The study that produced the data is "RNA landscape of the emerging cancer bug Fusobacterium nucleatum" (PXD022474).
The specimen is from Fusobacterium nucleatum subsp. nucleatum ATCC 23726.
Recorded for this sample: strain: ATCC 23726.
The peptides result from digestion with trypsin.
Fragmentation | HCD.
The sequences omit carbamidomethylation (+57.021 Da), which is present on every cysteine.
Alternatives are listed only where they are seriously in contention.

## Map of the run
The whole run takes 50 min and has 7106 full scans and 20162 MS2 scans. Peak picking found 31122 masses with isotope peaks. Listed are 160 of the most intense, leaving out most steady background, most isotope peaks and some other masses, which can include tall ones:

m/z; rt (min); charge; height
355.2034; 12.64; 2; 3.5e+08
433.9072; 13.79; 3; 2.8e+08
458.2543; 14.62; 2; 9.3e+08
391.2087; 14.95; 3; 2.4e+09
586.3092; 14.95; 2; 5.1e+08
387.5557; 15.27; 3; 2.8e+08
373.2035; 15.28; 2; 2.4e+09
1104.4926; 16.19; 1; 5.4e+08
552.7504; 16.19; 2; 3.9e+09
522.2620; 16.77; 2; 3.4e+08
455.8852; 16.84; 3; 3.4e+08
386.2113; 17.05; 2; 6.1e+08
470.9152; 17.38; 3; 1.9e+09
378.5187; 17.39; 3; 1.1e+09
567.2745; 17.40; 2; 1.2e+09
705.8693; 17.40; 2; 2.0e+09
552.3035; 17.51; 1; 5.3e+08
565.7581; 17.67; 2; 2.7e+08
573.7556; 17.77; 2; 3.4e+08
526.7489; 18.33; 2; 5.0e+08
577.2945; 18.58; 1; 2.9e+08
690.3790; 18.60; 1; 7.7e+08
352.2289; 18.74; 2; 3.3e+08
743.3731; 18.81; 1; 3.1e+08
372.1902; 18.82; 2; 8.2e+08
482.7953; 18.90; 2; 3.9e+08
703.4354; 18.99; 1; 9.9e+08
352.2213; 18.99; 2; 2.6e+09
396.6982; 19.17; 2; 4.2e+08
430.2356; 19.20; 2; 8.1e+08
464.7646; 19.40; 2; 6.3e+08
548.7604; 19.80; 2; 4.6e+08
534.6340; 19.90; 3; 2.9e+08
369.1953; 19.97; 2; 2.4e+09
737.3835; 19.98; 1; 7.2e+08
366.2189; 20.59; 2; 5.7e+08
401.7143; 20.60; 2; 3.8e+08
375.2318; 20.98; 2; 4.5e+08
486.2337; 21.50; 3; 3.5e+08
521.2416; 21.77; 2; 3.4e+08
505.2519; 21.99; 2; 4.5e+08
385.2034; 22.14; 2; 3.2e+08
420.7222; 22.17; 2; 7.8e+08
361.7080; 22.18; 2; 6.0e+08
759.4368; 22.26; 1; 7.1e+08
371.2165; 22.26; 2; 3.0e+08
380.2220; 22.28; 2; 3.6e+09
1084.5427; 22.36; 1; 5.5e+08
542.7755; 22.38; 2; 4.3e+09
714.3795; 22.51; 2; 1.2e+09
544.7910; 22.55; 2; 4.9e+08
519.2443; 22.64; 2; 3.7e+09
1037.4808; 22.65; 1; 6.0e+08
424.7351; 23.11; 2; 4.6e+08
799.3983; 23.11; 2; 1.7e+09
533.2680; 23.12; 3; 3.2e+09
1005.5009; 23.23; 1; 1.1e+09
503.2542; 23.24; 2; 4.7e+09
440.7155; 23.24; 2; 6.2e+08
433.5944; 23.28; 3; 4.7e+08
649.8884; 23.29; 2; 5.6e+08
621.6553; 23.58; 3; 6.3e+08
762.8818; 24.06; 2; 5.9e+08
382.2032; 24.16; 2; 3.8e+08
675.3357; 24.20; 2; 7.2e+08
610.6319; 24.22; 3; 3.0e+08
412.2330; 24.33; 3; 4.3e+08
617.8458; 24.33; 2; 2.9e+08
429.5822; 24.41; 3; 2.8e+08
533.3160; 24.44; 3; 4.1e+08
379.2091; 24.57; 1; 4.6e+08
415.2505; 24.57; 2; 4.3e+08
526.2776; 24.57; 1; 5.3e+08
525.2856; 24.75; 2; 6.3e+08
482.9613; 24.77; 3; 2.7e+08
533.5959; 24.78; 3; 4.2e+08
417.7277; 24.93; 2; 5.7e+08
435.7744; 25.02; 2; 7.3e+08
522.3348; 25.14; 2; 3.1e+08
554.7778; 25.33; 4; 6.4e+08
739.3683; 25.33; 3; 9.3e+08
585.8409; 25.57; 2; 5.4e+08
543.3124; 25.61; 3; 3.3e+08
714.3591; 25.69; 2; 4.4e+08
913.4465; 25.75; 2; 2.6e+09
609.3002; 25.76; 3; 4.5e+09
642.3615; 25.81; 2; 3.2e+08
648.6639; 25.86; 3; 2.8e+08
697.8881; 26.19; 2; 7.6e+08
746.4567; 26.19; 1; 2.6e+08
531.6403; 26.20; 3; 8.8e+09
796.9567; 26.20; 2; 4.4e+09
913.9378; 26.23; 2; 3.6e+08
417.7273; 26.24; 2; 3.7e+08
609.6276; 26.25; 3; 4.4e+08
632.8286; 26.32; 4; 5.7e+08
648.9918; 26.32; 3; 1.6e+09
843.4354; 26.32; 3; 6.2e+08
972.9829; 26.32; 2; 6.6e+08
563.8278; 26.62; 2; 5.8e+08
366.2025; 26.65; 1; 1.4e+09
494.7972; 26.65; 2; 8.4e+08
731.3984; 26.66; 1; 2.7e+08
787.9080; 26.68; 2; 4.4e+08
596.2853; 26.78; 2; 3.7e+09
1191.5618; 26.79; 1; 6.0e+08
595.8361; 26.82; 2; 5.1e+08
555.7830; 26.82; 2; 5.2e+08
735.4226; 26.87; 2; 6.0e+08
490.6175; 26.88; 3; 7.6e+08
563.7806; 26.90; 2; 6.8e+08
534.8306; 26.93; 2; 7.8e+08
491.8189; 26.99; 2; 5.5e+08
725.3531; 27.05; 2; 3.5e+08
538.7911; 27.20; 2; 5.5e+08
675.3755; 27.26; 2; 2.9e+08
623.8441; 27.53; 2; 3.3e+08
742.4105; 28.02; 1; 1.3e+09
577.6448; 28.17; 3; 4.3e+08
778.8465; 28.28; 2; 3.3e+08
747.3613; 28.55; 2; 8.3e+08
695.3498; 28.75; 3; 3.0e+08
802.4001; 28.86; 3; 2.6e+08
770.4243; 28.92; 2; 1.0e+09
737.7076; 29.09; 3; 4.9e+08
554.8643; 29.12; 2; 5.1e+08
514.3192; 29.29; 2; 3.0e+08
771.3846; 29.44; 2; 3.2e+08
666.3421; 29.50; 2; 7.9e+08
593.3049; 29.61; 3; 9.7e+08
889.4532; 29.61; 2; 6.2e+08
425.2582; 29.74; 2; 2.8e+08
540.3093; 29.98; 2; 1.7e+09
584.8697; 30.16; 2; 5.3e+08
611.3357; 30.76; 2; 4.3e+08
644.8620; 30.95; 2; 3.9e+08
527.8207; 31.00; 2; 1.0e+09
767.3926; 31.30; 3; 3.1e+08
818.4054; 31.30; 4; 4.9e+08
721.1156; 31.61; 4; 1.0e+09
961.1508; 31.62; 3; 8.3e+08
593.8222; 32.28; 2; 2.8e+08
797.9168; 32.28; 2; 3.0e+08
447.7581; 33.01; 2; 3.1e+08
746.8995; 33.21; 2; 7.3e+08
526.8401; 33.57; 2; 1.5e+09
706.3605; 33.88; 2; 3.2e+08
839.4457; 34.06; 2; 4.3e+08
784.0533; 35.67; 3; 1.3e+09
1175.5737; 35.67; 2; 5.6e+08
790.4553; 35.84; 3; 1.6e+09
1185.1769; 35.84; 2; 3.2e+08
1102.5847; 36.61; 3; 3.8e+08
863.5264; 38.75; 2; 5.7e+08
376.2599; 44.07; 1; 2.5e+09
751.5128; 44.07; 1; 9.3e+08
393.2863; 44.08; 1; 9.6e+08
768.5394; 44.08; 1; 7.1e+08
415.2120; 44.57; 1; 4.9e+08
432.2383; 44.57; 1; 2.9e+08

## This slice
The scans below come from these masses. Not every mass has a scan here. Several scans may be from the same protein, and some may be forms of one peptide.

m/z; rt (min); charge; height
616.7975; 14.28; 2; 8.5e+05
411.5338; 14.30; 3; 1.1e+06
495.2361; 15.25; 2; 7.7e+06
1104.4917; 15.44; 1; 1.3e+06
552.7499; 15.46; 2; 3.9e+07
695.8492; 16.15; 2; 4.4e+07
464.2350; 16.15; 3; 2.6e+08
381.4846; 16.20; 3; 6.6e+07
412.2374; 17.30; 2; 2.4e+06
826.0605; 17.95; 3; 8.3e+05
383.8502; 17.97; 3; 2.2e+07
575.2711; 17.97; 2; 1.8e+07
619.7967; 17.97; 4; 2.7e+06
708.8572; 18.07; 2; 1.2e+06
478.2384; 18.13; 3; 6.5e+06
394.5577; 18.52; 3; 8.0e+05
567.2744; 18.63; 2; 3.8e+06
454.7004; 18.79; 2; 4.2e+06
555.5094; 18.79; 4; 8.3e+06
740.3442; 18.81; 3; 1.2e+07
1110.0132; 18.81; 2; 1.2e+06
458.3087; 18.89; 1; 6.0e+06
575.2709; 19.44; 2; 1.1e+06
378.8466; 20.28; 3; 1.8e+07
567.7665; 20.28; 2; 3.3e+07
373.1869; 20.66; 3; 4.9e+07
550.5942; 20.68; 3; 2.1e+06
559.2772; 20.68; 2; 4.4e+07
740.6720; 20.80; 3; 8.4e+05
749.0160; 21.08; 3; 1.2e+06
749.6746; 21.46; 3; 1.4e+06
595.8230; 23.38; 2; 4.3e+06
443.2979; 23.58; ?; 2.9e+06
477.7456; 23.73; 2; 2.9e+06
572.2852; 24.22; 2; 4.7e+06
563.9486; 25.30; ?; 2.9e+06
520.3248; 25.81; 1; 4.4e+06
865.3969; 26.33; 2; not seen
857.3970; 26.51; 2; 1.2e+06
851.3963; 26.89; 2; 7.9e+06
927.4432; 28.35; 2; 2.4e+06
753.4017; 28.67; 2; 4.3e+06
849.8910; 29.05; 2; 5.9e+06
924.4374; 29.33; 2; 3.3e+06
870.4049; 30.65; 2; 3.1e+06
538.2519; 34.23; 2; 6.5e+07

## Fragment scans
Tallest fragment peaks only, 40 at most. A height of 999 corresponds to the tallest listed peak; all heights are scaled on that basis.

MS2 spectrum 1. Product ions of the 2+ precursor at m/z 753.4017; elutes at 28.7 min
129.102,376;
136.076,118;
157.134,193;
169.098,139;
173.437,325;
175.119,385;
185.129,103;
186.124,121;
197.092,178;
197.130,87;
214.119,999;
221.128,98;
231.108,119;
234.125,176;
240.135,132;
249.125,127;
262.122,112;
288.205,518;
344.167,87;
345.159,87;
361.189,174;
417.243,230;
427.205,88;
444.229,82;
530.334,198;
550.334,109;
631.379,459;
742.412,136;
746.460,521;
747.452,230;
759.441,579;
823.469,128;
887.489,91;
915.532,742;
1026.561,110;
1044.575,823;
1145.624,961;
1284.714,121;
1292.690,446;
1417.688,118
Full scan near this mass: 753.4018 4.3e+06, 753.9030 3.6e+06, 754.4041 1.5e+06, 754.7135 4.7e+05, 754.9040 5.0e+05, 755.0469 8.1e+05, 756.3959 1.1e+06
Rank 1: VNFTEK[+27.9949]QTLEIR
Confidence in the match: high, 90%
Peaks accounted for:
mz,ion
214.12,b2
1145.62,y9
1044.58,y8
915.53,y7
759.44,y6
288.21,y2
631.38,y5
1292.69,y10
175.12,y1
417.24,y3
530.33,y4
197.09,b2-NH3
234.13,int NF-CO
361.19,b3
742.41,y6-NH3
249.13,int FT
186.12,a2
262.12,int NF
1026.56,y8-H2O
221.13,int FT-CO
344.17,b3-NH3
444.23,b4-H2O

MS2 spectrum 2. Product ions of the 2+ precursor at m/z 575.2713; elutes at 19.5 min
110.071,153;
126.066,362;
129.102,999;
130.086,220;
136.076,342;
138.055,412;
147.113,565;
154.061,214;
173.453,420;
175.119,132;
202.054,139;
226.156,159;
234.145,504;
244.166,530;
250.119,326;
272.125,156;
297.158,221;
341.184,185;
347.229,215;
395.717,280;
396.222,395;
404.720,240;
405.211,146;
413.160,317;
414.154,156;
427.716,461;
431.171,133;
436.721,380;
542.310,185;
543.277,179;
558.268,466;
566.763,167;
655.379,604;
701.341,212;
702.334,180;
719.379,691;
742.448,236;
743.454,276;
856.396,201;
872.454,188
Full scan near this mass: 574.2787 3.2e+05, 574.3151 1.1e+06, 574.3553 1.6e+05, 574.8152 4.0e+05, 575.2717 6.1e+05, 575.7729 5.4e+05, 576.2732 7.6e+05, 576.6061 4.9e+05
Rank 1: NYH[+15.9949]TLM[+15.9949]NPK
Confidence in the match: high, 90%
Peaks accounted for:
mz,ion
129.10,y1-H2O
719.38,y6
655.38,y6-CH4SO
147.11,y1
244.17,y2
427.72,y7-H2O++
436.72,y7++
136.08,immonium Y
250.12,a2
413.16,b3-H2O
404.72,y7-CH4SO++
130.09,y1-NH3
341.18,y3-NH3
543.28,p-CH4SO++
566.76,p-NH3++
226.16,y2-H2O
110.07,immonium H
431.17,b3

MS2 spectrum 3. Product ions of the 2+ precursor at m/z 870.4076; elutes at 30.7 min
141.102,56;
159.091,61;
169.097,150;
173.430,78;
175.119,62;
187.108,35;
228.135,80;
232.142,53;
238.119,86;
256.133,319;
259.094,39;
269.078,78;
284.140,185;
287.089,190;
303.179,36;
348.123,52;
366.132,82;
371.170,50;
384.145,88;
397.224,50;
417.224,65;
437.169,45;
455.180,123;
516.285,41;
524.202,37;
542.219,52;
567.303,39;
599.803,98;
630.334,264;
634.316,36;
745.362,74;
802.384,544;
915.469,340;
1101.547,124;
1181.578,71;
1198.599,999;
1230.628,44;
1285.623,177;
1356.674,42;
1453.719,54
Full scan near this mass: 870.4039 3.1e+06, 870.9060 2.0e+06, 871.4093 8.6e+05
Rank 1: [+42.0106]-EDPASPWLGDNVNAGR
Confidence in the match: moderate, 75%
Peaks accounted for:
mz,ion
1198.60,y11
802.38,y8
915.47,y9
256.13,int PAS
630.33,y6
287.09,b2
284.14,int PW
1285.62,y12
169.10,int PA
1101.55,y10
455.18,b4
599.80,y11++
384.15,b3
238.12,int PAS-H2O
366.13,b3-H2O
269.08,b2-H2O
745.36,y7
1181.58,y11-NH3
417.22,y4
175.12,y1
159.09,immonium W
141.10,int PA-CO
1453.72,y14
232.14,y2
542.22,b5
397.22,int PWL
437.17,b4-H2O
1356.67,y13
516.29,y5
259.09,a2
524.20,b5-H2O
634.32,y12-H2O++
303.18,y3

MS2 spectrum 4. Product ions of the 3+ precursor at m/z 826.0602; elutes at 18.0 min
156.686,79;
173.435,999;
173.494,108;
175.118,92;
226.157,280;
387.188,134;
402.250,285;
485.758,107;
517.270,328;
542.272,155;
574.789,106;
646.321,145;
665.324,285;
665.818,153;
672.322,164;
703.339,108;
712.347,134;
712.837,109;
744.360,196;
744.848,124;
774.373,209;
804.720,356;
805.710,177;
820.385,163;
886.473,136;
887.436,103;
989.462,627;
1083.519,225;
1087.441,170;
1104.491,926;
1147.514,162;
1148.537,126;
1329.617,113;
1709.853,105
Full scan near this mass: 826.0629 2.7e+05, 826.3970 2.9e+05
Rank 1: TRNYHTLM[+15.9949]NPKDSQAADDQVR
Confidence in the match: very high, 99%
Peaks accounted for:
mz,ion
1104.49,y10
989.46,y9
517.27,y4
665.32,y12++
402.25,y3
774.37,y7
744.36,b12++
672.32,b5
820.39,p-NH3+++
1147.51,b9
387.19,b6++
1329.62,y12
703.34,y6
887.44,b15++
175.12,y1

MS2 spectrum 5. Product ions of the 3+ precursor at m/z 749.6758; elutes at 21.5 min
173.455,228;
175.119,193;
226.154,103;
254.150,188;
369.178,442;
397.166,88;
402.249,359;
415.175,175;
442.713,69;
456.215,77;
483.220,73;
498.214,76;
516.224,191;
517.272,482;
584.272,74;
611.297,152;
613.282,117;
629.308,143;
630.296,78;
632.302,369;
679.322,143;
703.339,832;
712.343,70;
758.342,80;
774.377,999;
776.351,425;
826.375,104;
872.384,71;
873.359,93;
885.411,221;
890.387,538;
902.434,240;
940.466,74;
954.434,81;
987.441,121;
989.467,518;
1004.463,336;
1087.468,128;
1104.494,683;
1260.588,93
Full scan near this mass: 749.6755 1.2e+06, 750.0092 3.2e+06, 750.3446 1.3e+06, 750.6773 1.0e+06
Against scan 4, this peptide measures about 229.15 Da lighter. The peaks in common include scan 4's y1, y3, y4, y6, y7, y9 and y10.
Rank 1: NYHTLM[+15.9949]NPK[+27.9949]DSQAADDQVR
Confidence in the match: high, 90%
Peaks accounted for:
mz,ion
774.38,y7
703.34,y6
1104.49,y10
890.39,b7
989.47,y9
517.27,y4
369.18,int PK[+27.9949]D
776.35,b6
632.30,y5
402.25,y3
902.43,y8
885.41,y8-NH3
175.12,y1
516.22,b4
254.15,int PK[+27.9949]
415.18,b3
611.30,b5-H2O
679.32,y12++
629.31,b5
1087.47,y10-NH3
987.44,b8
226.15,int PK[+27.9949]-CO
1260.59,y11
873.36,b7-NH3
397.17,b3-H2O
758.34,b6-H2O
498.21,b4-H2O
584.27,int PK[+27.9949]DSQ
483.22,int NPK[+27.9949]D
872.38,b7-H2O
712.34,b6-CH4SO
442.71,y8-H2O++

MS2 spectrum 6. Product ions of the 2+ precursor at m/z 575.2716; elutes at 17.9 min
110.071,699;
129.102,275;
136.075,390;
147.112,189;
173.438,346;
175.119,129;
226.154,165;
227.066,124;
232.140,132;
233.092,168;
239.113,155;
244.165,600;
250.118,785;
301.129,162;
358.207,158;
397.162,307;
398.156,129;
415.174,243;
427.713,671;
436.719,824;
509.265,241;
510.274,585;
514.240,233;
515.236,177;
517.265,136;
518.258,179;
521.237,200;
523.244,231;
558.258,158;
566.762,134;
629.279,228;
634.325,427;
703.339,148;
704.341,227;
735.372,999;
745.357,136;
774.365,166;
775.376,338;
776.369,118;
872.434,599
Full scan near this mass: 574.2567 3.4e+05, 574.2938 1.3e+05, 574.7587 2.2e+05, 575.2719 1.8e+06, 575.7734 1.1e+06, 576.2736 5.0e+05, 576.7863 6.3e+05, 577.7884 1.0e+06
The same precursor as scan 2, but 2 min earlier. A modification may sit on another residue here, which would move the fragments between the two sites. Shared peaks include scan 2's y1, y2 and y7++.
Rank 1: NYHTLM[+31.9898]NPK
Confidence in the match: high, 90%
Peaks accounted for:
mz,ion
735.37,y6
436.72,y7++
250.12,a2
110.07,immonium H
427.71,y7-H2O++
244.17,y2
872.43,y7
634.33,y5
136.08,immonium Y
397.16,b3-H2O
129.10,y1-H2O
415.17,b3
521.24,y4
147.11,y1
518.26,y8++
226.15,y2-H2O
301.13,int YH
358.21,y3
239.11,int HT
566.76,p-NH3++

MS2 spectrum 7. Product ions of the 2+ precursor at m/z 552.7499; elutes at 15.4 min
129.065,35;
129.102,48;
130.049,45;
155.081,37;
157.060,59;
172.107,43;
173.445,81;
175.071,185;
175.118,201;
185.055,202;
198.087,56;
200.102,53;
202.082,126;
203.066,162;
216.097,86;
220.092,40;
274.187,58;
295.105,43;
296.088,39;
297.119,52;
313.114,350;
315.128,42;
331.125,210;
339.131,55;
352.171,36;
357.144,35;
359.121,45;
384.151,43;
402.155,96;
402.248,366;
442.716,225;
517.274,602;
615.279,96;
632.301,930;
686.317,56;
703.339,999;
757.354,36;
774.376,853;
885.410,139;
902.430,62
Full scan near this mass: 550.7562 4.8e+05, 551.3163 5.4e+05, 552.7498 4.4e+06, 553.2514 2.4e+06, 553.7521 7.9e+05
Compared with scan 4, this peptide measures about 1371.67 Da lighter. The peaks in common include scan 4's y1, y3, y4, y6 and y7.
Rank 1: DSQAADDQVR
Confidence in the match: very high, 99%
Peaks accounted for:
mz,ion
703.34,y6
632.30,y5
774.38,y7
517.27,y4
402.25,y3
313.11,b3-H2O
442.72,y8-H2O++
331.13,b3
185.06,b2-H2O
175.12,y1
175.07,a2
203.07,b2
885.41,y8-NH3
615.28,y5-NH3
402.16,b4
216.10,int SQ
902.43,y8
274.19,y2
686.32,y6-NH3
198.09,int SQ-H2O
200.10,int QA
359.12,int DDQ
384.15,b4-H2O
172.11,int QA-CO
757.35,y7-NH3
352.17,y6++

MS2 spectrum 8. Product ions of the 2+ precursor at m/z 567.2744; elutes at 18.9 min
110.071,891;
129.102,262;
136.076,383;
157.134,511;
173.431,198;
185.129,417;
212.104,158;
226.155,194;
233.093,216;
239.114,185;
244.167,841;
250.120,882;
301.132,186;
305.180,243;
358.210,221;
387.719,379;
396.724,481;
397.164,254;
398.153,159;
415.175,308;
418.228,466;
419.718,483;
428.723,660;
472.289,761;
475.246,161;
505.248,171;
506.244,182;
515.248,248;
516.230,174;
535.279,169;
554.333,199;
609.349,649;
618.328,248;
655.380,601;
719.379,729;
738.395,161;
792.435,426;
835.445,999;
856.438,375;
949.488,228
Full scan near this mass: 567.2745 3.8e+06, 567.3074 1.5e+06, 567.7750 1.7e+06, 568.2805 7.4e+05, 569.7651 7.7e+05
Against scan 2, this peptide measures about 15.99 Da lighter. Shared peaks include scan 2's y2 and y6. Moved by the same mass, divided by the ion's charge: that scan's b3 to 415.18, y7++ to 428.72.
Rank 1: NYHTLM[+15.9949]NPK
Confidence in the match: very high, 99%
Peaks accounted for:
mz,ion
110.07,immonium H
250.12,a2
244.17,y2
719.38,y6
428.72,y7++
655.38,y6-CH4SO
419.72,y7-H2O++
396.72,y7-CH4SO++
792.44,y7-CH4SO
136.08,immonium Y
856.44,y7
415.18,b3
129.10,y1-H2O
397.16,b3-H2O
618.33,y5
358.21,y3
554.33,y5-CH4SO
226.16,y2-H2O
301.13,int YH
239.11,int HT
505.25,y4
535.28,p-CH4SO++
212.10,int NP

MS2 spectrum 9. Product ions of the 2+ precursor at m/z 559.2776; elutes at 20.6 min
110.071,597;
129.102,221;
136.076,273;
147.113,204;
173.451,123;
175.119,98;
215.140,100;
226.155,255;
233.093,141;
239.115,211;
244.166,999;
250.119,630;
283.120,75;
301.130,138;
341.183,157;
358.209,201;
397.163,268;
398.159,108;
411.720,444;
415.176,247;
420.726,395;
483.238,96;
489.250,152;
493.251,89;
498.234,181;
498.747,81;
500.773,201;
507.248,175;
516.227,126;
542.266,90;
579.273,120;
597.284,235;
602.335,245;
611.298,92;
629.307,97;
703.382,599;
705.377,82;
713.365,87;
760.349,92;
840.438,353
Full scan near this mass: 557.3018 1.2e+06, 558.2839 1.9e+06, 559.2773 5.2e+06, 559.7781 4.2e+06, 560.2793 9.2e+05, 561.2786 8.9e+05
Compared with scan 8, the neutral mass is about 15.99 Da lighter. Recurring here: that scan's b3, y2 and y3. Moved by the same mass, divided by the ion's charge: scan 8's y4 to 489.25, y5 to 602.34, y6 to 703.38, y7 to 840.44, y7++ to 420.73.
Rank 1: NYHTLMNPK
Confidence in the match: very high, 99%
Peaks accounted for:
mz,ion
244.17,y2
250.12,a2
703.38,y6
110.07,immonium H
411.72,y7-H2O++
420.73,y7++
840.44,y7
136.08,immonium Y
397.16,b3-H2O
226.16,y2-H2O
415.18,b3
602.34,y5
129.10,y1-H2O
239.12,int HT
147.11,y1
358.21,y3
341.18,y3-NH3
489.25,y4
301.13,int YH
516.23,b4
215.14,int TL
629.31,b5
483.24,int HTLM
760.35,b6
611.30,b5-H2O
493.25,y8-H2O++

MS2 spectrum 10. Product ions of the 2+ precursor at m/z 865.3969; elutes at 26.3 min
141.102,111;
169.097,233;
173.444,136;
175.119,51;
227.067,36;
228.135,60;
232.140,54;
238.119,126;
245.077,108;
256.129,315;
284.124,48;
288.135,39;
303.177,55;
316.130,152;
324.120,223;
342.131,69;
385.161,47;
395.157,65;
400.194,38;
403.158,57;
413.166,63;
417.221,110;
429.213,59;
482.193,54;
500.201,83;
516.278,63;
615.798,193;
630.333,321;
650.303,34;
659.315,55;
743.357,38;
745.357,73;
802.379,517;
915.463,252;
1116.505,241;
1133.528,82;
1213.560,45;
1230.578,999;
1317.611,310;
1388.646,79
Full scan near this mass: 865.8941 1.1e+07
Rank 1: EDPASPW[+31.9898]LGDNVNAGR
Confidence in the match: high, 90%
Peaks accounted for:
mz,ion
1230.58,y11
802.38,y8
630.33,y6
256.13,int PAS
1317.61,y12
915.46,y9
1116.51,y10-NH3
169.10,int PA
324.12,b3-H2O
615.80,y11++
316.13,int PW[+31.9898]
238.12,int PAS-H2O
141.10,int PA-CO
417.22,y4
245.08,b2
500.20,b5
1133.53,y10
1388.65,y13
745.36,y7
342.13,b3
395.16,b4-H2O
413.17,b4
429.21,int PW[+31.9898]L
403.16,int SPW[+31.9898]
303.18,y3
659.32,y12++
232.14,y2
482.19,b5-H2O
175.12,y1
284.12,int DPA
1213.56,y11-NH3
288.14,int PW[+31.9898]-CO
400.19,y4-NH3
743.36,y14++
227.07,b2-H2O
650.30,y12-H2O++

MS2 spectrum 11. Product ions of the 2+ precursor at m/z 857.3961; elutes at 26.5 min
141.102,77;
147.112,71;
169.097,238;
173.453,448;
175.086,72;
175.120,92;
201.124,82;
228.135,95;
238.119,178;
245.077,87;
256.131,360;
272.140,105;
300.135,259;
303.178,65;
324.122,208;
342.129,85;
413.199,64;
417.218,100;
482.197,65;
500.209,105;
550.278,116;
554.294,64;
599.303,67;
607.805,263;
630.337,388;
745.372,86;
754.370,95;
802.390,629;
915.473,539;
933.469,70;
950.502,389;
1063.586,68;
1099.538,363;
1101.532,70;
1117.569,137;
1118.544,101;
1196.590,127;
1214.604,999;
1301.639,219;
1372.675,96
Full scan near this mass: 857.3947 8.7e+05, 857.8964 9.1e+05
Compared with scan 10, this peptide measures about 16.00 Da lighter. Recurring here: scan 10's b5, y1, y3, y4, y6, y7, y8 and y9. Moved by the same mass, divided by the ion's charge: scan 10's y11 to 1214.60, y11++ to 607.81.
Rank 1: EDPASPW[+15.9949]LGDNVNAGR
Confidence in the match: moderate, 75%
Next best: EDPASP[+15.9949]WLGDNVNAGR - very low, 15%
The peaks do not settle the modification site.
Peaks accounted for (first sequence):
mz,ion
1214.60,y11
802.39,y8
915.47,y9
630.34,y6
1099.54,y10-H2O
256.13,int PAS
607.81,y11++
300.14,int PW[+15.9949]
169.10,int PA
1301.64,y12
324.12,b3-H2O
238.12,int PAS-H2O
1117.57,y10
1196.59,y11-H2O
550.28,y10-H2O++
272.14,int PW[+15.9949]-CO
500.21,b5
417.22,y4
1372.68,y13
175.12,y1
245.08,b2
745.37,y7
342.13,b3
141.10,int PA-CO
599.30,y11-NH3++
482.20,b5-H2O
303.18,y3

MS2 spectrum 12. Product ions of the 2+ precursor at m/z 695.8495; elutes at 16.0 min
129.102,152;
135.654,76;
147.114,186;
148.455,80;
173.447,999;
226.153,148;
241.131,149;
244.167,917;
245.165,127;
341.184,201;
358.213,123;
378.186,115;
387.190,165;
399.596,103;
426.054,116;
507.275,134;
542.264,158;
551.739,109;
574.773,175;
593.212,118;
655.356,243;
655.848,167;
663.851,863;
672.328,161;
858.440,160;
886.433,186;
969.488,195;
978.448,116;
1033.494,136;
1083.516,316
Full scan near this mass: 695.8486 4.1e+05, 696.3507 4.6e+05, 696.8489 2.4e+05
Against scan 2, this peptide measures about 241.16 Da heavier. Recurring here: that scan's y1 and y2. Moved by the same mass: scan 2's b3 to 672.33 (b5 here).
Rank 1: TRNYHTLM[+15.9949]NPK
Confidence in the match: very high, 99%
Peaks accounted for:
mz,ion
244.17,y2
663.85,p-CH4SO++
341.18,y3-NH3
147.11,y1
387.19,b6++
672.33,b5
129.10,y1-H2O
241.13,b2-NH3
1033.49,b8
358.21,y3
378.19,b6-H2O++

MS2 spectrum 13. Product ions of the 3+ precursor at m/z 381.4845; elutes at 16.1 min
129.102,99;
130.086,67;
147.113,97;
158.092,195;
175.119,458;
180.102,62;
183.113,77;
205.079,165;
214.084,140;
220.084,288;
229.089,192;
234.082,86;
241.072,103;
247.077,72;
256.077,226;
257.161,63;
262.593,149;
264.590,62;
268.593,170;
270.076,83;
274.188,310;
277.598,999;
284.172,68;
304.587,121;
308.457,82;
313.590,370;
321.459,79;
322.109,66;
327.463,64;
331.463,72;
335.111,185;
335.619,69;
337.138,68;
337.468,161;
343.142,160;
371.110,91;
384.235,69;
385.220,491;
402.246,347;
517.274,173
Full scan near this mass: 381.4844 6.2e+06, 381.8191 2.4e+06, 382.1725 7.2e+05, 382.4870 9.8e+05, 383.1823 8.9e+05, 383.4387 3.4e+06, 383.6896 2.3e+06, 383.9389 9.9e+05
Rank 1: DSQAADDQVR and a calcium ion in place of two protons (+37.947 Da), position not fixed by the fragments
Confidence in the match: low, 40%
Peaks accounted for:
mz,ion
385.22,y3-NH3
175.12,y1
402.25,y3
274.19,y2
158.09,y1-NH3
517.27,y4
343.14,y9+++
384.24,y3-H2O
257.16,y2-NH3

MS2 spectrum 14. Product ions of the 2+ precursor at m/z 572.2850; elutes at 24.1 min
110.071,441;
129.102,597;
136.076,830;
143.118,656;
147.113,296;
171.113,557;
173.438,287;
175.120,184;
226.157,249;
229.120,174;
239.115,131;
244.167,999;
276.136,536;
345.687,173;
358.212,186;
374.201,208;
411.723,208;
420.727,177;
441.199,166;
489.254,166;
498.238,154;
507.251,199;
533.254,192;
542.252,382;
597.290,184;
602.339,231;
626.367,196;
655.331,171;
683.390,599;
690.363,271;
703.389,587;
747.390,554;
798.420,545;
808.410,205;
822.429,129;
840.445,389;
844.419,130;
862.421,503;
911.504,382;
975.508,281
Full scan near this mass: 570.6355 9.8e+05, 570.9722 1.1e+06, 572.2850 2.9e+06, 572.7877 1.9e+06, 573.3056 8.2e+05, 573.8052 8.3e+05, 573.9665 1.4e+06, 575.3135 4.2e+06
Against scan 9, this peptide measures about 26.01 Da heavier. Shared peaks include scan 9's y1, y2, y3, y4, y5, y6, y7 and y7++. Moved by the same mass: that scan's b3 to 441.20, b5 to 655.33.
Rank 1: [+26.0157]-NYHTLMNPK
Confidence in the match: high, 85%
Peaks accounted for:
mz,ion
244.17,y2
136.08,immonium Y
129.10,y1-H2O
703.39,y6
276.14,a2
110.07,immonium H
840.45,y7
147.11,y1
226.16,y2-H2O
602.34,y5
411.72,y7-H2O++
358.21,y3
420.73,y7++
655.33,b5
441.20,b3
489.25,y4
822.43,y7-H2O

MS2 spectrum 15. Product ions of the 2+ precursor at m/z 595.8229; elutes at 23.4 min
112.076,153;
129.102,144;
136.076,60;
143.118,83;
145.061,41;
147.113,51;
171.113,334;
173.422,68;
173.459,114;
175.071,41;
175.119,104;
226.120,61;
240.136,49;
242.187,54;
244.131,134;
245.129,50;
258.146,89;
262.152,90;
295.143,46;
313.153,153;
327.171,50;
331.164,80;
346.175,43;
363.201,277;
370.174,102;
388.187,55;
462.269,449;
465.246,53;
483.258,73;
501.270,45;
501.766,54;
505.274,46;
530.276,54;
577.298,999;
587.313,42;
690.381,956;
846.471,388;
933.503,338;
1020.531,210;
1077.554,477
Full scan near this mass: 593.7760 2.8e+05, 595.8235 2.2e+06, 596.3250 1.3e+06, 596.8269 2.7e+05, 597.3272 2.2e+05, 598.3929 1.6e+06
Rank 1: LGSSK[+27.9949]IDVTSR
Confidence in the match: high, 90%
Peaks accounted for:
mz,ion
577.30,y5
690.38,y6
1077.55,y10
462.27,y4
846.47,y7
933.50,y8
171.11,b2
363.20,y3
1020.53,y9
313.15,int SSK[+27.9949]-H2O
244.13,int SK[+27.9949]
175.12,y1
262.15,y2
258.15,b3
143.12,a2
331.16,int SSK[+27.9949]
483.26,b5-H2O
226.12,int SK[+27.9949]-H2O
388.19,int GSSK[+27.9949]
501.77,y9-H2O++
530.28,y10-H2O++
465.25,b9++
327.17,b4-H2O
245.13,y2-NH3
240.14,b3-H2O
501.27,b5
346.18,y3-NH3
587.31,p-NH3++
175.07,int SS
145.06,int GS

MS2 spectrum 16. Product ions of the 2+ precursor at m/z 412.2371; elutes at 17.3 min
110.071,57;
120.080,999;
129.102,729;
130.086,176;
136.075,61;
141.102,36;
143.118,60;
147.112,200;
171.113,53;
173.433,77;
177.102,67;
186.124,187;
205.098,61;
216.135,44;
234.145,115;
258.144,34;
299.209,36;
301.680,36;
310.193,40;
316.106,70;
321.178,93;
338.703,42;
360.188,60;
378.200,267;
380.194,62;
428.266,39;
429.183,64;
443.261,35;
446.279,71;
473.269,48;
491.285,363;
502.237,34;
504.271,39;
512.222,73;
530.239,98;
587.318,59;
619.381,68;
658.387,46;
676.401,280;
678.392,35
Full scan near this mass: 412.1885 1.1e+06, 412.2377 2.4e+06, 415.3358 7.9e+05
Rank 1: FGKLGSSK
Confidence in the match: very high, 99%
Peaks accounted for:
mz,ion
120.08,immonium F
129.10,y1-H2O
491.29,y5
676.40,y7
378.20,y4
147.11,y1
186.12,int GK
130.09,y1-NH3
234.15,y2
321.18,y3
446.28,b4
619.38,y6
177.10,a2
205.10,b2
360.19,y4-H2O
143.12,int LG-CO
171.11,int LG
473.27,y5-H2O
658.39,y7-H2O
216.14,y2-H2O
338.70,y7++
310.19,y6++
428.27,b4-H2O
299.21,int GKL
301.68,y6-NH3++
258.14,int LGS

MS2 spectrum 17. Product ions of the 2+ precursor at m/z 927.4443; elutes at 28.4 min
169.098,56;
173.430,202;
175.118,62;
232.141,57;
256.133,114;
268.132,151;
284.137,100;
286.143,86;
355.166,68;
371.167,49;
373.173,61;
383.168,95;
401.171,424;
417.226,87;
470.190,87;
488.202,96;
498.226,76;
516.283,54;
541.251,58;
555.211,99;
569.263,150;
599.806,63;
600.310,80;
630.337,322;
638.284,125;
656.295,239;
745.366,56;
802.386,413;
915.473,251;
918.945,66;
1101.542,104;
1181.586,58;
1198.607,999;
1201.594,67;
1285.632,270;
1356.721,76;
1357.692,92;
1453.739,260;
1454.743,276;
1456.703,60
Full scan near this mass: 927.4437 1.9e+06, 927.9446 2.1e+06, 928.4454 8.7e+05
Compared with scan 10, the neutral mass is about 124.09 Da heavier. The peaks in common include that scan's y1, y2, y4, y6, y7, y8 and y9.
Rank 1: [+27.9949]-KEDPASPWLGDNVNAGR
Confidence in the match: moderate, 65%
Next best: K[+27.9949]EDPASPWLGDNVNAGR - very low, 25%
The peaks do not settle the modification site.
Peaks accounted for (first sequence):
mz,ion
1198.61,y11
401.17,b3
802.39,y8
630.34,y6
1454.74,y14 13C
1285.63,y12
1453.74,y14
915.47,y9
656.30,b6
268.13,b2-H2O
569.26,b5
638.28,b6-H2O
256.13,int PAS
1101.54,y10
417.23,y4
286.14,b2
600.31,y11++ 13C
498.23,b4
918.95,p-NH3++
599.81,y11++
175.12,y1
373.17,a3
1181.59,y11-NH3
232.14,y2
745.37,y7
169.10,int PA

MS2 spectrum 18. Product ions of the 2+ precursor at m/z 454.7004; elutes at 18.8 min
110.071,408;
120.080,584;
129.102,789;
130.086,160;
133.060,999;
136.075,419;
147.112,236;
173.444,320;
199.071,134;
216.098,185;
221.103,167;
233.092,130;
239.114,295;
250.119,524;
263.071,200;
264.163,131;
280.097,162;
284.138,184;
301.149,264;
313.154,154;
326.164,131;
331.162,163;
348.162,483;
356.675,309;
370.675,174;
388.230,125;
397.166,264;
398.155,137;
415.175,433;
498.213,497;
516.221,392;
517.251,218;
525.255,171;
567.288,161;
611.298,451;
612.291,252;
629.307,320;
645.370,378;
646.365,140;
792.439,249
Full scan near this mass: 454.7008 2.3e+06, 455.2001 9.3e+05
Relative to scan 8, this peptide measures about 225.15 Da lighter. Recurring here: that scan's b3. Moved by the same mass: that scan's y3 to 133.06 (y1 here), y4 to 280.10 (y2 here).
Rank 1: NYHTLM[+15.9949]N
Confidence in the match: very high, 98%
Peaks accounted for:
mz,ion
133.06,y1
250.12,a2
498.21,b4-H2O
611.30,b5-H2O
415.18,b3
136.08,immonium Y
110.07,immonium H
516.22,b4
629.31,b5
239.11,int HT
397.17,b3-H2O
263.07,y2-NH3
216.10,y2-CH4SO
221.10,int HT-H2O
280.10,y2
567.29,y5-CH4SO

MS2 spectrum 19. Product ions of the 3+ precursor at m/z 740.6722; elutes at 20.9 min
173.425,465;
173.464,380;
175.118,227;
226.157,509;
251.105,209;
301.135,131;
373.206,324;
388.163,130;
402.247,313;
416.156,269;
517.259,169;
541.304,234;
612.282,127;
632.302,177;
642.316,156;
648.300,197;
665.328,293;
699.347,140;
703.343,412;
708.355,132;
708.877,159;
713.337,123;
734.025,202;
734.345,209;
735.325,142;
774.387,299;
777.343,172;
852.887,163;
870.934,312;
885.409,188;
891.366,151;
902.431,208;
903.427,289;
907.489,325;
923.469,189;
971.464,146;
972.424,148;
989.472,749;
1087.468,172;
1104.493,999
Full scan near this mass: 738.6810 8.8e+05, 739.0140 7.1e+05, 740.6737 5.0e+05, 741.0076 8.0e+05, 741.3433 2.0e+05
Relative to scan 5, this peptide measures about 27.01 Da lighter. Shared peaks include that scan's y1, y3, y5, y6, y7, y8, y9 and y10.
Rank 1: N[+0.9840]YHTLM[+15.9949]NPKDSQAADDQVR
Confidence in the match: low, 60%
Next best: NYHTLM[+15.9949]N[+0.9840]PKDSQAADDQVR - very low, 35%
The peaks do not settle the modification site.
Peaks accounted for (first sequence):
mz,ion
1104.49,y10
989.47,y9
226.16,int PK
703.34,y6
402.25,y3
774.39,y7
665.33,y12++
416.16,b3
175.12,y1
251.11,a2
902.43,y8
885.41,y8-NH3
632.30,y5
1087.47,y10-NH3
891.37,b7
972.42,y9-NH3
971.46,y17++
388.16,a3
612.28,b5-H2O
713.34,y13-H2O++

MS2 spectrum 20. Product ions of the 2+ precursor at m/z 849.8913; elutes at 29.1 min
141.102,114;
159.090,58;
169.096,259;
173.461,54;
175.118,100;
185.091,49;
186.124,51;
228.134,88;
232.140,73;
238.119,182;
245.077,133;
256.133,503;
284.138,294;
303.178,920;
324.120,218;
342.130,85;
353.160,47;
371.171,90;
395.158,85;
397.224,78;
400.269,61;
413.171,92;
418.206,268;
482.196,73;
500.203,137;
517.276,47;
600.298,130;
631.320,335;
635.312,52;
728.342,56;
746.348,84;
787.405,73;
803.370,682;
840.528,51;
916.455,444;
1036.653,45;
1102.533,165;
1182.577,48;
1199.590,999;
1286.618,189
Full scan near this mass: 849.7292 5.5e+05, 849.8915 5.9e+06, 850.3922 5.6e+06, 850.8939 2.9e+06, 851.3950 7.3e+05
Relative to scan 10, the neutral mass is about 31.01 Da lighter. The peaks in common include that scan's b2, b3, b4, b5, y1, y2 and y3. Moved by the same mass, divided by the ion's charge: that scan's y10 to 1102.53, y11 to 1199.59, y11++ to 600.30, y12 to 1286.62.
Rank 1: EDPASPWLGDNVN[+0.9840]AGR
Confidence in the match: very high, 99%
Peaks accounted for:
mz,ion
1199.59,y11
303.18,y3
803.37,y8
256.13,int PAS
916.46,y9
631.32,y6
284.14,int PW
418.21,y4
169.10,int PA
324.12,b3-H2O
1286.62,y12
238.12,int PAS-H2O
1102.53,y10
500.20,b5
245.08,b2
600.30,y11++
141.10,int PA-CO
175.12,y1
413.17,b4
371.17,int SPW
342.13,b3
395.16,b4-H2O
746.35,y7
397.22,int PWL
232.14,y2
482.20,b5-H2O
159.09,immonium W
728.34,y7-H2O
185.09,int SP
517.28,y5
353.16,int SPW-H2O

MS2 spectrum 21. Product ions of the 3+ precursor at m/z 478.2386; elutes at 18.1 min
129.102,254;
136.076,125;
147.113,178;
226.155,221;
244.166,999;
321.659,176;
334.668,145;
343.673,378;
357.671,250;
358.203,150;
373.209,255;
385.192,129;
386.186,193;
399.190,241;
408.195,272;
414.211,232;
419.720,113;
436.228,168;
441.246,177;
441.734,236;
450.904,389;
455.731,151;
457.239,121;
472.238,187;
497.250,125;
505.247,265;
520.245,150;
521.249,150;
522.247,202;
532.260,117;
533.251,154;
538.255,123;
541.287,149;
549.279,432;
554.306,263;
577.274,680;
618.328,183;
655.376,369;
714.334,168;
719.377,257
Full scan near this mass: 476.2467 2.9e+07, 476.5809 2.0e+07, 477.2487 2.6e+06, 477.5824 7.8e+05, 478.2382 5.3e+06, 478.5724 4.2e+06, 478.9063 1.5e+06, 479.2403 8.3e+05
Compared with scan 12, this peptide measures about 42.01 Da heavier. Recurring here: scan 12's y1 and y2. Shifted by that mass, divided by the ion's charge: scan 12's b5 to 714.33, b6++ to 408.20.
Rank 1: [+42.0106]-TRNYHTLM[+15.9949]NPK
Confidence in the match: moderate, 75%
Peaks accounted for:
mz,ion
244.17,y2
577.27,b4
549.28,a4
655.38,y6-CH4SO
408.20,b6++
505.25,y4
719.38,y6
129.10,y1-H2O
357.67,b5++
399.19,b6-H2O++
414.21,b3
226.16,y2-H2O
472.24,p-H2O+++
618.33,y5
147.11,y1
441.25,y4-CH4SO
714.33,b5
455.73,b7-H2O++
136.08,immonium Y
538.26,b8++
419.72,y7-H2O++

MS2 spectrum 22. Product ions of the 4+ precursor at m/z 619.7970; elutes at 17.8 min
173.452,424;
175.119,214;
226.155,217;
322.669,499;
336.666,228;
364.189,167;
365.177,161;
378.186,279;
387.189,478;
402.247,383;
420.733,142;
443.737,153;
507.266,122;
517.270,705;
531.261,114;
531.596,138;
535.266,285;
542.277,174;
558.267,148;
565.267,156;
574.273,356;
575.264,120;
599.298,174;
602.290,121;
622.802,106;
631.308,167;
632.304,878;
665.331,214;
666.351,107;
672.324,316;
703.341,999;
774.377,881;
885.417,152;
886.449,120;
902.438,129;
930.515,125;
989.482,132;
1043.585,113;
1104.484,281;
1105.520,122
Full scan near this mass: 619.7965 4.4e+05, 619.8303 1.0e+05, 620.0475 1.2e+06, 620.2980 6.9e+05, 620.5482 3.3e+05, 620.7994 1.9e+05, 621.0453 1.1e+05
The same neutral mass as scan 4, in a different charge state and at about the same time. The peaks in common include that scan's y1, y3, y4, y6, y7, y9, y10 and y12++.
Rank 1: TRNYHTLM[+15.9949]NPKDSQAADDQVR
Confidence in the match: very high, 99%
Peaks accounted for:
mz,ion
703.34,y6
774.38,y7
632.30,y5
517.27,y4
387.19,b6++
402.25,y3
574.27,b9++
672.32,b5
535.27,b4
1104.48,y10
378.19,b6-H2O++
336.67,b5++
226.16,int PK
175.12,y1
665.33,y12++
565.27,b9-H2O++
443.74,b7++
885.42,y8-NH3
989.48,y9
902.44,y8
507.27,a4
602.29,y16+++
886.45,b7
622.80,b10++

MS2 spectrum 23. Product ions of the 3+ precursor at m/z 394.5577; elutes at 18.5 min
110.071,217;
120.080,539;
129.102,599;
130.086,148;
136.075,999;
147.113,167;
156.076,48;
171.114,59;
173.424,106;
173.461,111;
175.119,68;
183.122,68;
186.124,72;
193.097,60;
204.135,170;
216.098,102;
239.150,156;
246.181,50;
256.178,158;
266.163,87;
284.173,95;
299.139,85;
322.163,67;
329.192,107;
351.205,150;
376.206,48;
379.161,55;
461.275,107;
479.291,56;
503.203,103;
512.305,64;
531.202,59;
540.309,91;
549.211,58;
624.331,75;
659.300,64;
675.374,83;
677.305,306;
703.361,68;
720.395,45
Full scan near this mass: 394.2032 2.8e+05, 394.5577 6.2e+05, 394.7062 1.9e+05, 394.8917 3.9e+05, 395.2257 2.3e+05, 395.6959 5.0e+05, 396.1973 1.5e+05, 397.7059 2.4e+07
Rank 1: VRHFYKFGK
Confidence in the match: very high, 99%
Peaks accounted for:
mz,ion
136.08,immonium Y
129.10,y1-H2O
120.08,b2-NH3++
110.07,immonium H
204.14,y2
147.11,y1
256.18,b2
239.15,b2-NH3
351.21,y3
130.09,y1-NH3
540.31,b4
675.37,a5
186.12,y2-H2O
703.36,b5
479.29,y4
376.21,b3-NH3

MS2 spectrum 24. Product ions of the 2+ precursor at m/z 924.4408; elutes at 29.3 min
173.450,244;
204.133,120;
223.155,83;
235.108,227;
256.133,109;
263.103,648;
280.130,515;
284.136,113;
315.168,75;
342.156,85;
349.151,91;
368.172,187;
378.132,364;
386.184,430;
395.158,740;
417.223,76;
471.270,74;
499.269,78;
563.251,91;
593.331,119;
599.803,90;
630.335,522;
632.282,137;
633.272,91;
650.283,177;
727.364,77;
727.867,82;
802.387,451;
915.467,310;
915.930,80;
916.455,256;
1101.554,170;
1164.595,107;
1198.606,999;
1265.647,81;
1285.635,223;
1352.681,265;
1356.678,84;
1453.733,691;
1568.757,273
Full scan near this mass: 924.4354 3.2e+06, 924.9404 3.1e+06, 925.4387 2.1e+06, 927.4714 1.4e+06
Compared with scan 10, this peptide measures about 118.09 Da heavier. Shared peaks include that scan's y4, y6, y8 and y9.
Rank 1: KEDPASPWLGDNVNAGR plus a sodium ion in place of a proton (+21.982 Da), site not determined
Confidence in the match: high, 90%
Peaks accounted for:
mz,ion
1198.61,y11
395.16,b3
1453.73,y14
263.10,b2-NH3
630.34,y6
280.13,b2
802.39,y8
378.13,b3-NH3
915.47,y9
1568.76,y15
1285.64,y12
650.28,b6
1101.55,y10
256.13,int PAS
563.25,b5
599.80,y11++
1356.68,y13
727.87,y14++ 13C
915.93,p-NH3++
499.27,y5-NH3
727.36,y14++
417.22,y4

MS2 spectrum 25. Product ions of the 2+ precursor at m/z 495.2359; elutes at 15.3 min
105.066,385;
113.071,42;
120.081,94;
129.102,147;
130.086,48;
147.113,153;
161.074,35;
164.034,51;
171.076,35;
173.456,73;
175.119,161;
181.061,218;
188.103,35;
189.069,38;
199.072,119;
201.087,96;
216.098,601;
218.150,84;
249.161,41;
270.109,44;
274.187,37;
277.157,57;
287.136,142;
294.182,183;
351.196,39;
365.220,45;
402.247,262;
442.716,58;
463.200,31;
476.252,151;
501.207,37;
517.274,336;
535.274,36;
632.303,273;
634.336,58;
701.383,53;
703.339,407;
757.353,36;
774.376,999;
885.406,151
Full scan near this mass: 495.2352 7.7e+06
Against scan 7, the neutral mass is about 115.03 Da lighter. The peaks in common include scan 7's y1, y2, y3, y4, y5, y6 and y7. Shifted by that mass: scan 7's b3 to 216.10 (b2 here), b4 to 287.14 (b3 here).
Rank 1: SQAADDQVR
Confidence in the match: very high, 99%
Peaks accounted for:
mz,ion
774.38,y7
216.10,b2
703.34,y6
517.27,y4
632.30,y5
402.25,y3
175.12,y1
885.41,y8-NH3
287.14,b3
199.07,b2-NH3
442.72,y8-H2O++
270.11,b3-NH3
274.19,y2
757.35,y7-NH3
188.10,a2

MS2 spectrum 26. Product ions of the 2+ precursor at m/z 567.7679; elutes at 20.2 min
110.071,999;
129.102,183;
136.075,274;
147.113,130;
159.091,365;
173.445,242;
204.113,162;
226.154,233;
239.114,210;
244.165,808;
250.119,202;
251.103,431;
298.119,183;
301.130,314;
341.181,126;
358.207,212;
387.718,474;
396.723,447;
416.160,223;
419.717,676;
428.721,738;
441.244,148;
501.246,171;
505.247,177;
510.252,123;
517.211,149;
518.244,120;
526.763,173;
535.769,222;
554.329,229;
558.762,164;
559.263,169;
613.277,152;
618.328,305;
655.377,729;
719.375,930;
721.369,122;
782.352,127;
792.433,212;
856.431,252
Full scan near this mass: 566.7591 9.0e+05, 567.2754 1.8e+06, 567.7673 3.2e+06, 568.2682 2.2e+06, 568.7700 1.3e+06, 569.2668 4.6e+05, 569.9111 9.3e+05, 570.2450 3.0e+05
Relative to scan 8, this peptide measures about 0.99 Da heavier. Recurring here: scan 8's y2, y3, y4, y5, y6, y7 and y7++. Shifted by that mass: that scan's b3 to 416.16.
Rank 1: N[+0.9840]YHTLM[+15.9949]NPK
Confidence in the match: very high, 99%
Peaks accounted for:
mz,ion
110.07,immonium H
719.38,y6
244.17,y2
428.72,y7++
655.38,y6-CH4SO
419.72,y7-H2O++
396.72,y7-CH4SO++
251.10,a2
301.13,int YH
618.33,y5
136.08,immonium Y
856.43,y7
226.15,y2-H2O
554.33,y5-CH4SO
416.16,b3
535.77,p-CH4SO++
792.43,y7-CH4SO
358.21,y3
239.11,int HT
129.10,y1-H2O
505.25,y4
501.25,y8-H2O++
559.26,p-H2O++ 13C
558.76,p-H2O++
441.24,y4-CH4SO
147.11,y1
341.18,y3-NH3
510.25,y8++

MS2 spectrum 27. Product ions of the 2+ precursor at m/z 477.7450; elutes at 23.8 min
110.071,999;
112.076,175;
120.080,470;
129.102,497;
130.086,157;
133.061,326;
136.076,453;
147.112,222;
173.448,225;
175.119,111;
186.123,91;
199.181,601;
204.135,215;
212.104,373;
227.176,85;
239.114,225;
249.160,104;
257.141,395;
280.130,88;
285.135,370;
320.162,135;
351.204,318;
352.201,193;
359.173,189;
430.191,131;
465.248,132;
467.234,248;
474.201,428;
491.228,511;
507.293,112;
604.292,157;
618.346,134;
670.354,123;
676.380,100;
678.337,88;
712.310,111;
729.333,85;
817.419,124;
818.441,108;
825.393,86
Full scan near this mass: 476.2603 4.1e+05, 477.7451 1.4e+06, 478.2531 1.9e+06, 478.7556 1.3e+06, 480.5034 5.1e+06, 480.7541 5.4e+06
Against scan 23, the neutral mass is about 227.18 Da lighter. Recurring here: that scan's y1, y2 and y3.
Rank 1: HFYK[+27.9949]FGK
Confidence in the match: high, 90%
Peaks accounted for:
mz,ion
110.07,immonium H
129.10,y1-H2O
120.08,immonium F
136.08,immonium Y
257.14,a2
285.14,b2
351.20,y3
147.11,y1
204.14,y2
130.09,y1-NH3
604.29,b4
320.16,int YK[+27.9949]
430.19,b3-H2O
817.42,y6
670.35,y5
507.29,y4
186.12,y2-H2O

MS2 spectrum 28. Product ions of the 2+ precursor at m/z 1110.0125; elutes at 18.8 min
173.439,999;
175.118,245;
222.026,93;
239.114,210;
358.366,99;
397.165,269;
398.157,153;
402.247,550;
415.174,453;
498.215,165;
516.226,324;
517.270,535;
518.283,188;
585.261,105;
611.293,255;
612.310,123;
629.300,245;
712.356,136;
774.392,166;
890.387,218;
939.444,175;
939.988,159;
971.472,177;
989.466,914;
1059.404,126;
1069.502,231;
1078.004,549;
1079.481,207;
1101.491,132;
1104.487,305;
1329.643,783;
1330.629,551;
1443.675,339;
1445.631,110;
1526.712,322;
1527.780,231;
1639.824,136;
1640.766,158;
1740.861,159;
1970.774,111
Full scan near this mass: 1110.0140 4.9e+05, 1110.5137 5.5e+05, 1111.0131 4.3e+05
Against scan 5, this peptide measures about 28.00 Da lighter. Recurring here: scan 5's b4, b5, b7, y1, y3, y4, y9 and y10.
Rank 1: NYHTLM[+15.9949]NPKDSQAADDQVR
Confidence in the match: very high, 99%
Peaks accounted for:
mz,ion
989.47,y9
1329.64,y12
402.25,y3
517.27,y4
415.17,b3
1443.68,y13
516.23,b4
1526.71,y14-CH4SO
1104.49,y10
397.17,b3-H2O
611.29,b5-H2O
175.12,y1
629.30,b5
890.39,b7
239.11,int HT
971.47,y17++
498.22,b4-H2O
1740.86,y16-CH4SO
1101.49,p-NH3++
1445.63,b12

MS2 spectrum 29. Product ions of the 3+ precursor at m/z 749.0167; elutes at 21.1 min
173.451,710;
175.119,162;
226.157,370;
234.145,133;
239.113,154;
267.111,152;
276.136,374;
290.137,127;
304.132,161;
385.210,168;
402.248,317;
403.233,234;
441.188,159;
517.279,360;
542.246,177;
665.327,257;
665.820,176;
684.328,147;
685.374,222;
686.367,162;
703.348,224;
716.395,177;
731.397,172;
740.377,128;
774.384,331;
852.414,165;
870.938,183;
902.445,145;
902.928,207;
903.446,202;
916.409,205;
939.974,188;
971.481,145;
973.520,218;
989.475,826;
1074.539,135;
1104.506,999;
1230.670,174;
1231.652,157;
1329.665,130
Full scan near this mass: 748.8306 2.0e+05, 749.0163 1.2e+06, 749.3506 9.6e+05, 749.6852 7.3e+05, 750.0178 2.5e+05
Relative to scan 28, this peptide measures about 26.02 Da heavier. Recurring here: scan 28's y1, y3, y4, y9, y10, y12 and y17++. Shifted by that mass: scan 28's b3 to 441.19, b4 to 542.25, b7 to 916.41.
Rank 1: [+26.0157]-NYHTLM[+15.9949]NPKDSQAADDQVR
Confidence in the match: high, 85%
Peaks accounted for:
mz,ion
1104.51,y10
989.48,y9
276.14,a2
226.16,int PK
517.28,y4
774.38,y7
402.25,y3
665.33,y12++
703.35,y6
902.93,y16++
916.41,b7
870.94,y16-CH4SO++
542.25,b4
852.41,y15++
175.12,y1
304.13,b2
441.19,b3
902.45,y8
971.48,y17++
1329.67,y12

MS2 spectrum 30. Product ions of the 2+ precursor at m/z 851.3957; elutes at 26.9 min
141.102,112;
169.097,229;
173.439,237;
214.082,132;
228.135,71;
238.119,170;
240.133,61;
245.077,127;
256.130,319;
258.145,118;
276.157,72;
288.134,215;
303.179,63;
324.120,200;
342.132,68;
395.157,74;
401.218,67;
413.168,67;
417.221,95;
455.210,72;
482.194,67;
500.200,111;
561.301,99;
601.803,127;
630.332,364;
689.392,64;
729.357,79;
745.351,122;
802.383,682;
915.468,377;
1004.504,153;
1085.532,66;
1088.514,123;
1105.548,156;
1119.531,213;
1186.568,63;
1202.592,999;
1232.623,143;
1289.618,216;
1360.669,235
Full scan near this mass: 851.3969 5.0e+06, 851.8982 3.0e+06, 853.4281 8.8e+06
Relative to scan 20, this peptide measures about 3.01 Da heavier. The peaks in common include that scan's b2, b3, b4, b5 and y3. Moved by the same mass, divided by the ion's charge: scan 20's y10 to 1105.55, y11 to 1202.59, y11++ to 601.80, y12 to 1289.62.
Rank 1: EDPASPW[+3.9949]LGDNVNAGR
Confidence in the match: high, 90%
Peaks accounted for:
mz,ion
1202.59,y11
802.38,y8
915.47,y9
630.33,y6
256.13,int PAS
1360.67,y13
169.10,int PA
1289.62,y12
288.13,int PW[+3.9949]
324.12,b3-H2O
238.12,int PAS-H2O
1105.55,y10
245.08,b2
601.80,y11++
1088.51,y10-NH3
745.35,y7
141.10,int PA-CO
500.20,b5
417.22,y4
729.36,y14++
395.16,b4-H2O
342.13,b3
482.19,b5-H2O
401.22,int PW[+3.9949]L
413.17,b4
303.18,y3

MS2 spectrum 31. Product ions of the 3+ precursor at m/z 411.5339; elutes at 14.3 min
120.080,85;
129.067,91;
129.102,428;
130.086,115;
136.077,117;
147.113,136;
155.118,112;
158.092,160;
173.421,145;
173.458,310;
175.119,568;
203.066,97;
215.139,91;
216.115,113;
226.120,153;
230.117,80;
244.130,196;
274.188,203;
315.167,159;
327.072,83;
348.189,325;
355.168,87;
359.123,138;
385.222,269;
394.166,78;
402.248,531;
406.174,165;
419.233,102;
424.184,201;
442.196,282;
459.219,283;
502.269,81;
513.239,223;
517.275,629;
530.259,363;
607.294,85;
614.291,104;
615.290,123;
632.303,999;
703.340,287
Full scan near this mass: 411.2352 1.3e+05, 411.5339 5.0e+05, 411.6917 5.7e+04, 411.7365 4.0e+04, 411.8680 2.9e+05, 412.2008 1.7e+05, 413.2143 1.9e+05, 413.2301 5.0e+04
Relative to scan 7, this peptide measures about 128.09 Da heavier. The peaks in common include scan 7's y1, y2, y3, y4, y5 and y6. Moved by the same mass: that scan's b3 to 459.22 (b4 here), b4 to 530.26 (b5 here).
Rank 1: KDSQAADDQVR
Confidence in the match: very high, 99%
Peaks accounted for:
mz,ion
632.30,y5
517.28,y4
175.12,y1
402.25,y3
530.26,b5
703.34,y6
459.22,b4
442.20,b4-NH3
385.22,y3-NH3
274.19,y2
244.13,b2
158.09,y1-NH3
226.12,b2-H2O
359.12,int DDQ
614.29,y5-H2O
203.07,int DS
230.12,b4++

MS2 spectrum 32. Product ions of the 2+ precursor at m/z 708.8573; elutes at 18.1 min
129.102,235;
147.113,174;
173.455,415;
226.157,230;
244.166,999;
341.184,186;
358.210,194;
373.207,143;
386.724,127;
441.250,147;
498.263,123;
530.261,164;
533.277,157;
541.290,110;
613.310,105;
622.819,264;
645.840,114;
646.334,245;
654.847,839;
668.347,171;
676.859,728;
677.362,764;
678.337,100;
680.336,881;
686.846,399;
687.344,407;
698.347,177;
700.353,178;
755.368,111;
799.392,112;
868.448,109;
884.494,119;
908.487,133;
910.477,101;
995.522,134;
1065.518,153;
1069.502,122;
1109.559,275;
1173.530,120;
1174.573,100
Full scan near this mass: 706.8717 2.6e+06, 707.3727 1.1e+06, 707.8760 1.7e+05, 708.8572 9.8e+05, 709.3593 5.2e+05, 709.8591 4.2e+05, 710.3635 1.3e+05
Rank 1: [+26.0157]-TRNYHTLM[+15.9949]NPK
Confidence in the match: low, 50%
Peaks accounted for:
mz,ion
244.17,y2
680.34,b5-H2O
677.36,p-CH4SO++ 13C
676.86,p-CH4SO++
1109.56,b9-CH4SO
129.10,y1-H2O
226.16,y2-H2O
358.21,y3
341.18,y3-NH3
700.35,p-NH3++
698.35,b5
147.11,y1
530.26,b8++
441.25,y4-CH4SO
1173.53,b9
799.39,b6

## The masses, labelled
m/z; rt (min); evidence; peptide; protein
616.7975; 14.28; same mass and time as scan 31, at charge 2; KDSQAADDQVR; Major outer membrane protein (D5RCR8)
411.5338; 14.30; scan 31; KDSQAADDQVR; Major outer membrane protein (D5RCR8)
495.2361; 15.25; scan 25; SQAADDQVR; Major outer membrane protein (D5RCR8)
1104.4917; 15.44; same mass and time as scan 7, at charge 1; DSQAADDQVR; Major outer membrane protein (D5RCR8)
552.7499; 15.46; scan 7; DSQAADDQVR; Major outer membrane protein (D5RCR8)
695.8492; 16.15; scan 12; TRNYHTLM[+15.9949]NPK; Major outer membrane protein (D5RCR8)
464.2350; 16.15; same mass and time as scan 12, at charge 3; TRNYHTLM[+15.9949]NPK; Major outer membrane protein (D5RCR8)
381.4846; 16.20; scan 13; DSQAADDQVR plus a calcium ion in place of two protons (+37.947 Da), site not determined (only a guess); Major outer membrane protein (D5RCR8), if the peptide is right
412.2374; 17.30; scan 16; FGKLGSSK; Major outer membrane protein (D5RCR8)
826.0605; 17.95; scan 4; TRNYHTLM[+15.9949]NPKDSQAADDQVR; Major outer membrane protein (D5RCR8)
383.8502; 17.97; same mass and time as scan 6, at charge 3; NYHTLM[+31.9898]NPK; Major outer membrane protein (D5RCR8)
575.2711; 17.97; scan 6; NYHTLM[+31.9898]NPK; Major outer membrane protein (D5RCR8)
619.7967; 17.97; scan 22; TRNYHTLM[+15.9949]NPKDSQAADDQVR; Major outer membrane protein (D5RCR8)
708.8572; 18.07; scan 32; [+26.0157]-TRNYHTLM[+15.9949]NPK (only a guess); Major outer membrane protein (D5RCR8), if the peptide is right
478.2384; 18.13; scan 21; [+42.0106]-TRNYHTLM[+15.9949]NPK (uncertain); Major outer membrane protein (D5RCR8), if the peptide is right
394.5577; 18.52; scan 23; VRHFYKFGK; Major outer membrane protein (D5RCR8)
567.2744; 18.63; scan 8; NYHTLM[+15.9949]NPK; Major outer membrane protein (D5RCR8)
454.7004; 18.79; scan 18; NYHTLM[+15.9949]N; Major outer membrane protein (D5RCR8)
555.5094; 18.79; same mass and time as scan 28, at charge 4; NYHTLM[+15.9949]NPKDSQAADDQVR; Major outer membrane protein (D5RCR8)
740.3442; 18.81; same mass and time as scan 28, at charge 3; NYHTLM[+15.9949]NPKDSQAADDQVR; Major outer membrane protein (D5RCR8)
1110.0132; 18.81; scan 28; NYHTLM[+15.9949]NPKDSQAADDQVR; Major outer membrane protein (D5RCR8)
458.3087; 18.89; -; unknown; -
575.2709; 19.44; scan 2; NYH[+15.9949]TLM[+15.9949]NPK; Major outer membrane protein (D5RCR8)
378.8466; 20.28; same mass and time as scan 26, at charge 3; N[+0.9840]YHTLM[+15.9949]NPK; Major outer membrane protein (D5RCR8)
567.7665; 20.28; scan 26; N[+0.9840]YHTLM[+15.9949]NPK; Major outer membrane protein (D5RCR8)
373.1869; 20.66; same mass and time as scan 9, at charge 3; NYHTLMNPK; Major outer membrane protein (D5RCR8)
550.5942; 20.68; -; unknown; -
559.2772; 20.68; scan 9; NYHTLMNPK; Major outer membrane protein (D5RCR8)
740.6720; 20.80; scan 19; N[+0.9840]YHTLM[+15.9949]NPKDSQAADDQVR (site uncertain); Major outer membrane protein (D5RCR8)
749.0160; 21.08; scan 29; [+26.0157]-NYHTLM[+15.9949]NPKDSQAADDQVR; Major outer membrane protein (D5RCR8)
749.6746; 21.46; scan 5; NYHTLM[+15.9949]NPK[+27.9949]DSQAADDQVR; Major outer membrane protein (D5RCR8)
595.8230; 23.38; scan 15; LGSSK[+27.9949]IDVTSR; Major outer membrane protein (D5RCR8)
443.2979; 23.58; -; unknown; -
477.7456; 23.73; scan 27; HFYK[+27.9949]FGK; Major outer membrane protein (D5RCR8)
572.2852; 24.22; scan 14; [+26.0157]-NYHTLMNPK; Major outer membrane protein (D5RCR8)
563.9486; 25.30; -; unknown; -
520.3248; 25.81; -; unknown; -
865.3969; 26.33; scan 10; EDPASPW[+31.9898]LGDNVNAGR; Major outer membrane protein (D5RCR8)
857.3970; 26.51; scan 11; EDPASPW[+15.9949]LGDNVNAGR (site uncertain); Major outer membrane protein (D5RCR8)
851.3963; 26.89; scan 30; EDPASPW[+3.9949]LGDNVNAGR; Major outer membrane protein (D5RCR8)
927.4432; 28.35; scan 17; [+27.9949]-KEDPASPWLGDNVNAGR (site uncertain); Major outer membrane protein (D5RCR8)
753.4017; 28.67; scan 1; VNFTEK[+27.9949]QTLEIR; Major outer membrane protein (D5RCR8)
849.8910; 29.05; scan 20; EDPASPWLGDNVN[+0.9840]AGR; Major outer membrane protein (D5RCR8)
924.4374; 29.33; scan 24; KEDPASPWLGDNVNAGR with a sodium ion in place of a proton (+21.982 Da); the site is not settled; Major outer membrane protein (D5RCR8)
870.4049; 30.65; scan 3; [+42.0106]-EDPASPWLGDNVNAGR (uncertain); Major outer membrane protein (D5RCR8), if the peptide is right
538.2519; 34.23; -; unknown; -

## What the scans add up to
- Scans 1, 2, 4, 5, 6, 7, 8, 9, 10, 11, 12, 14, 15, 16, 17, 18, 19, 20, 22, 23, 24, 25, 26, 27, 28, 29, 30 and 31: 15 peptides of Major outer membrane protein (HMPREF0397_1003, D5RCR8). These scans cover residues 77-93 and 100-152 of its 368 residues. Scans 3, 13, 21 and 32 may belong here too.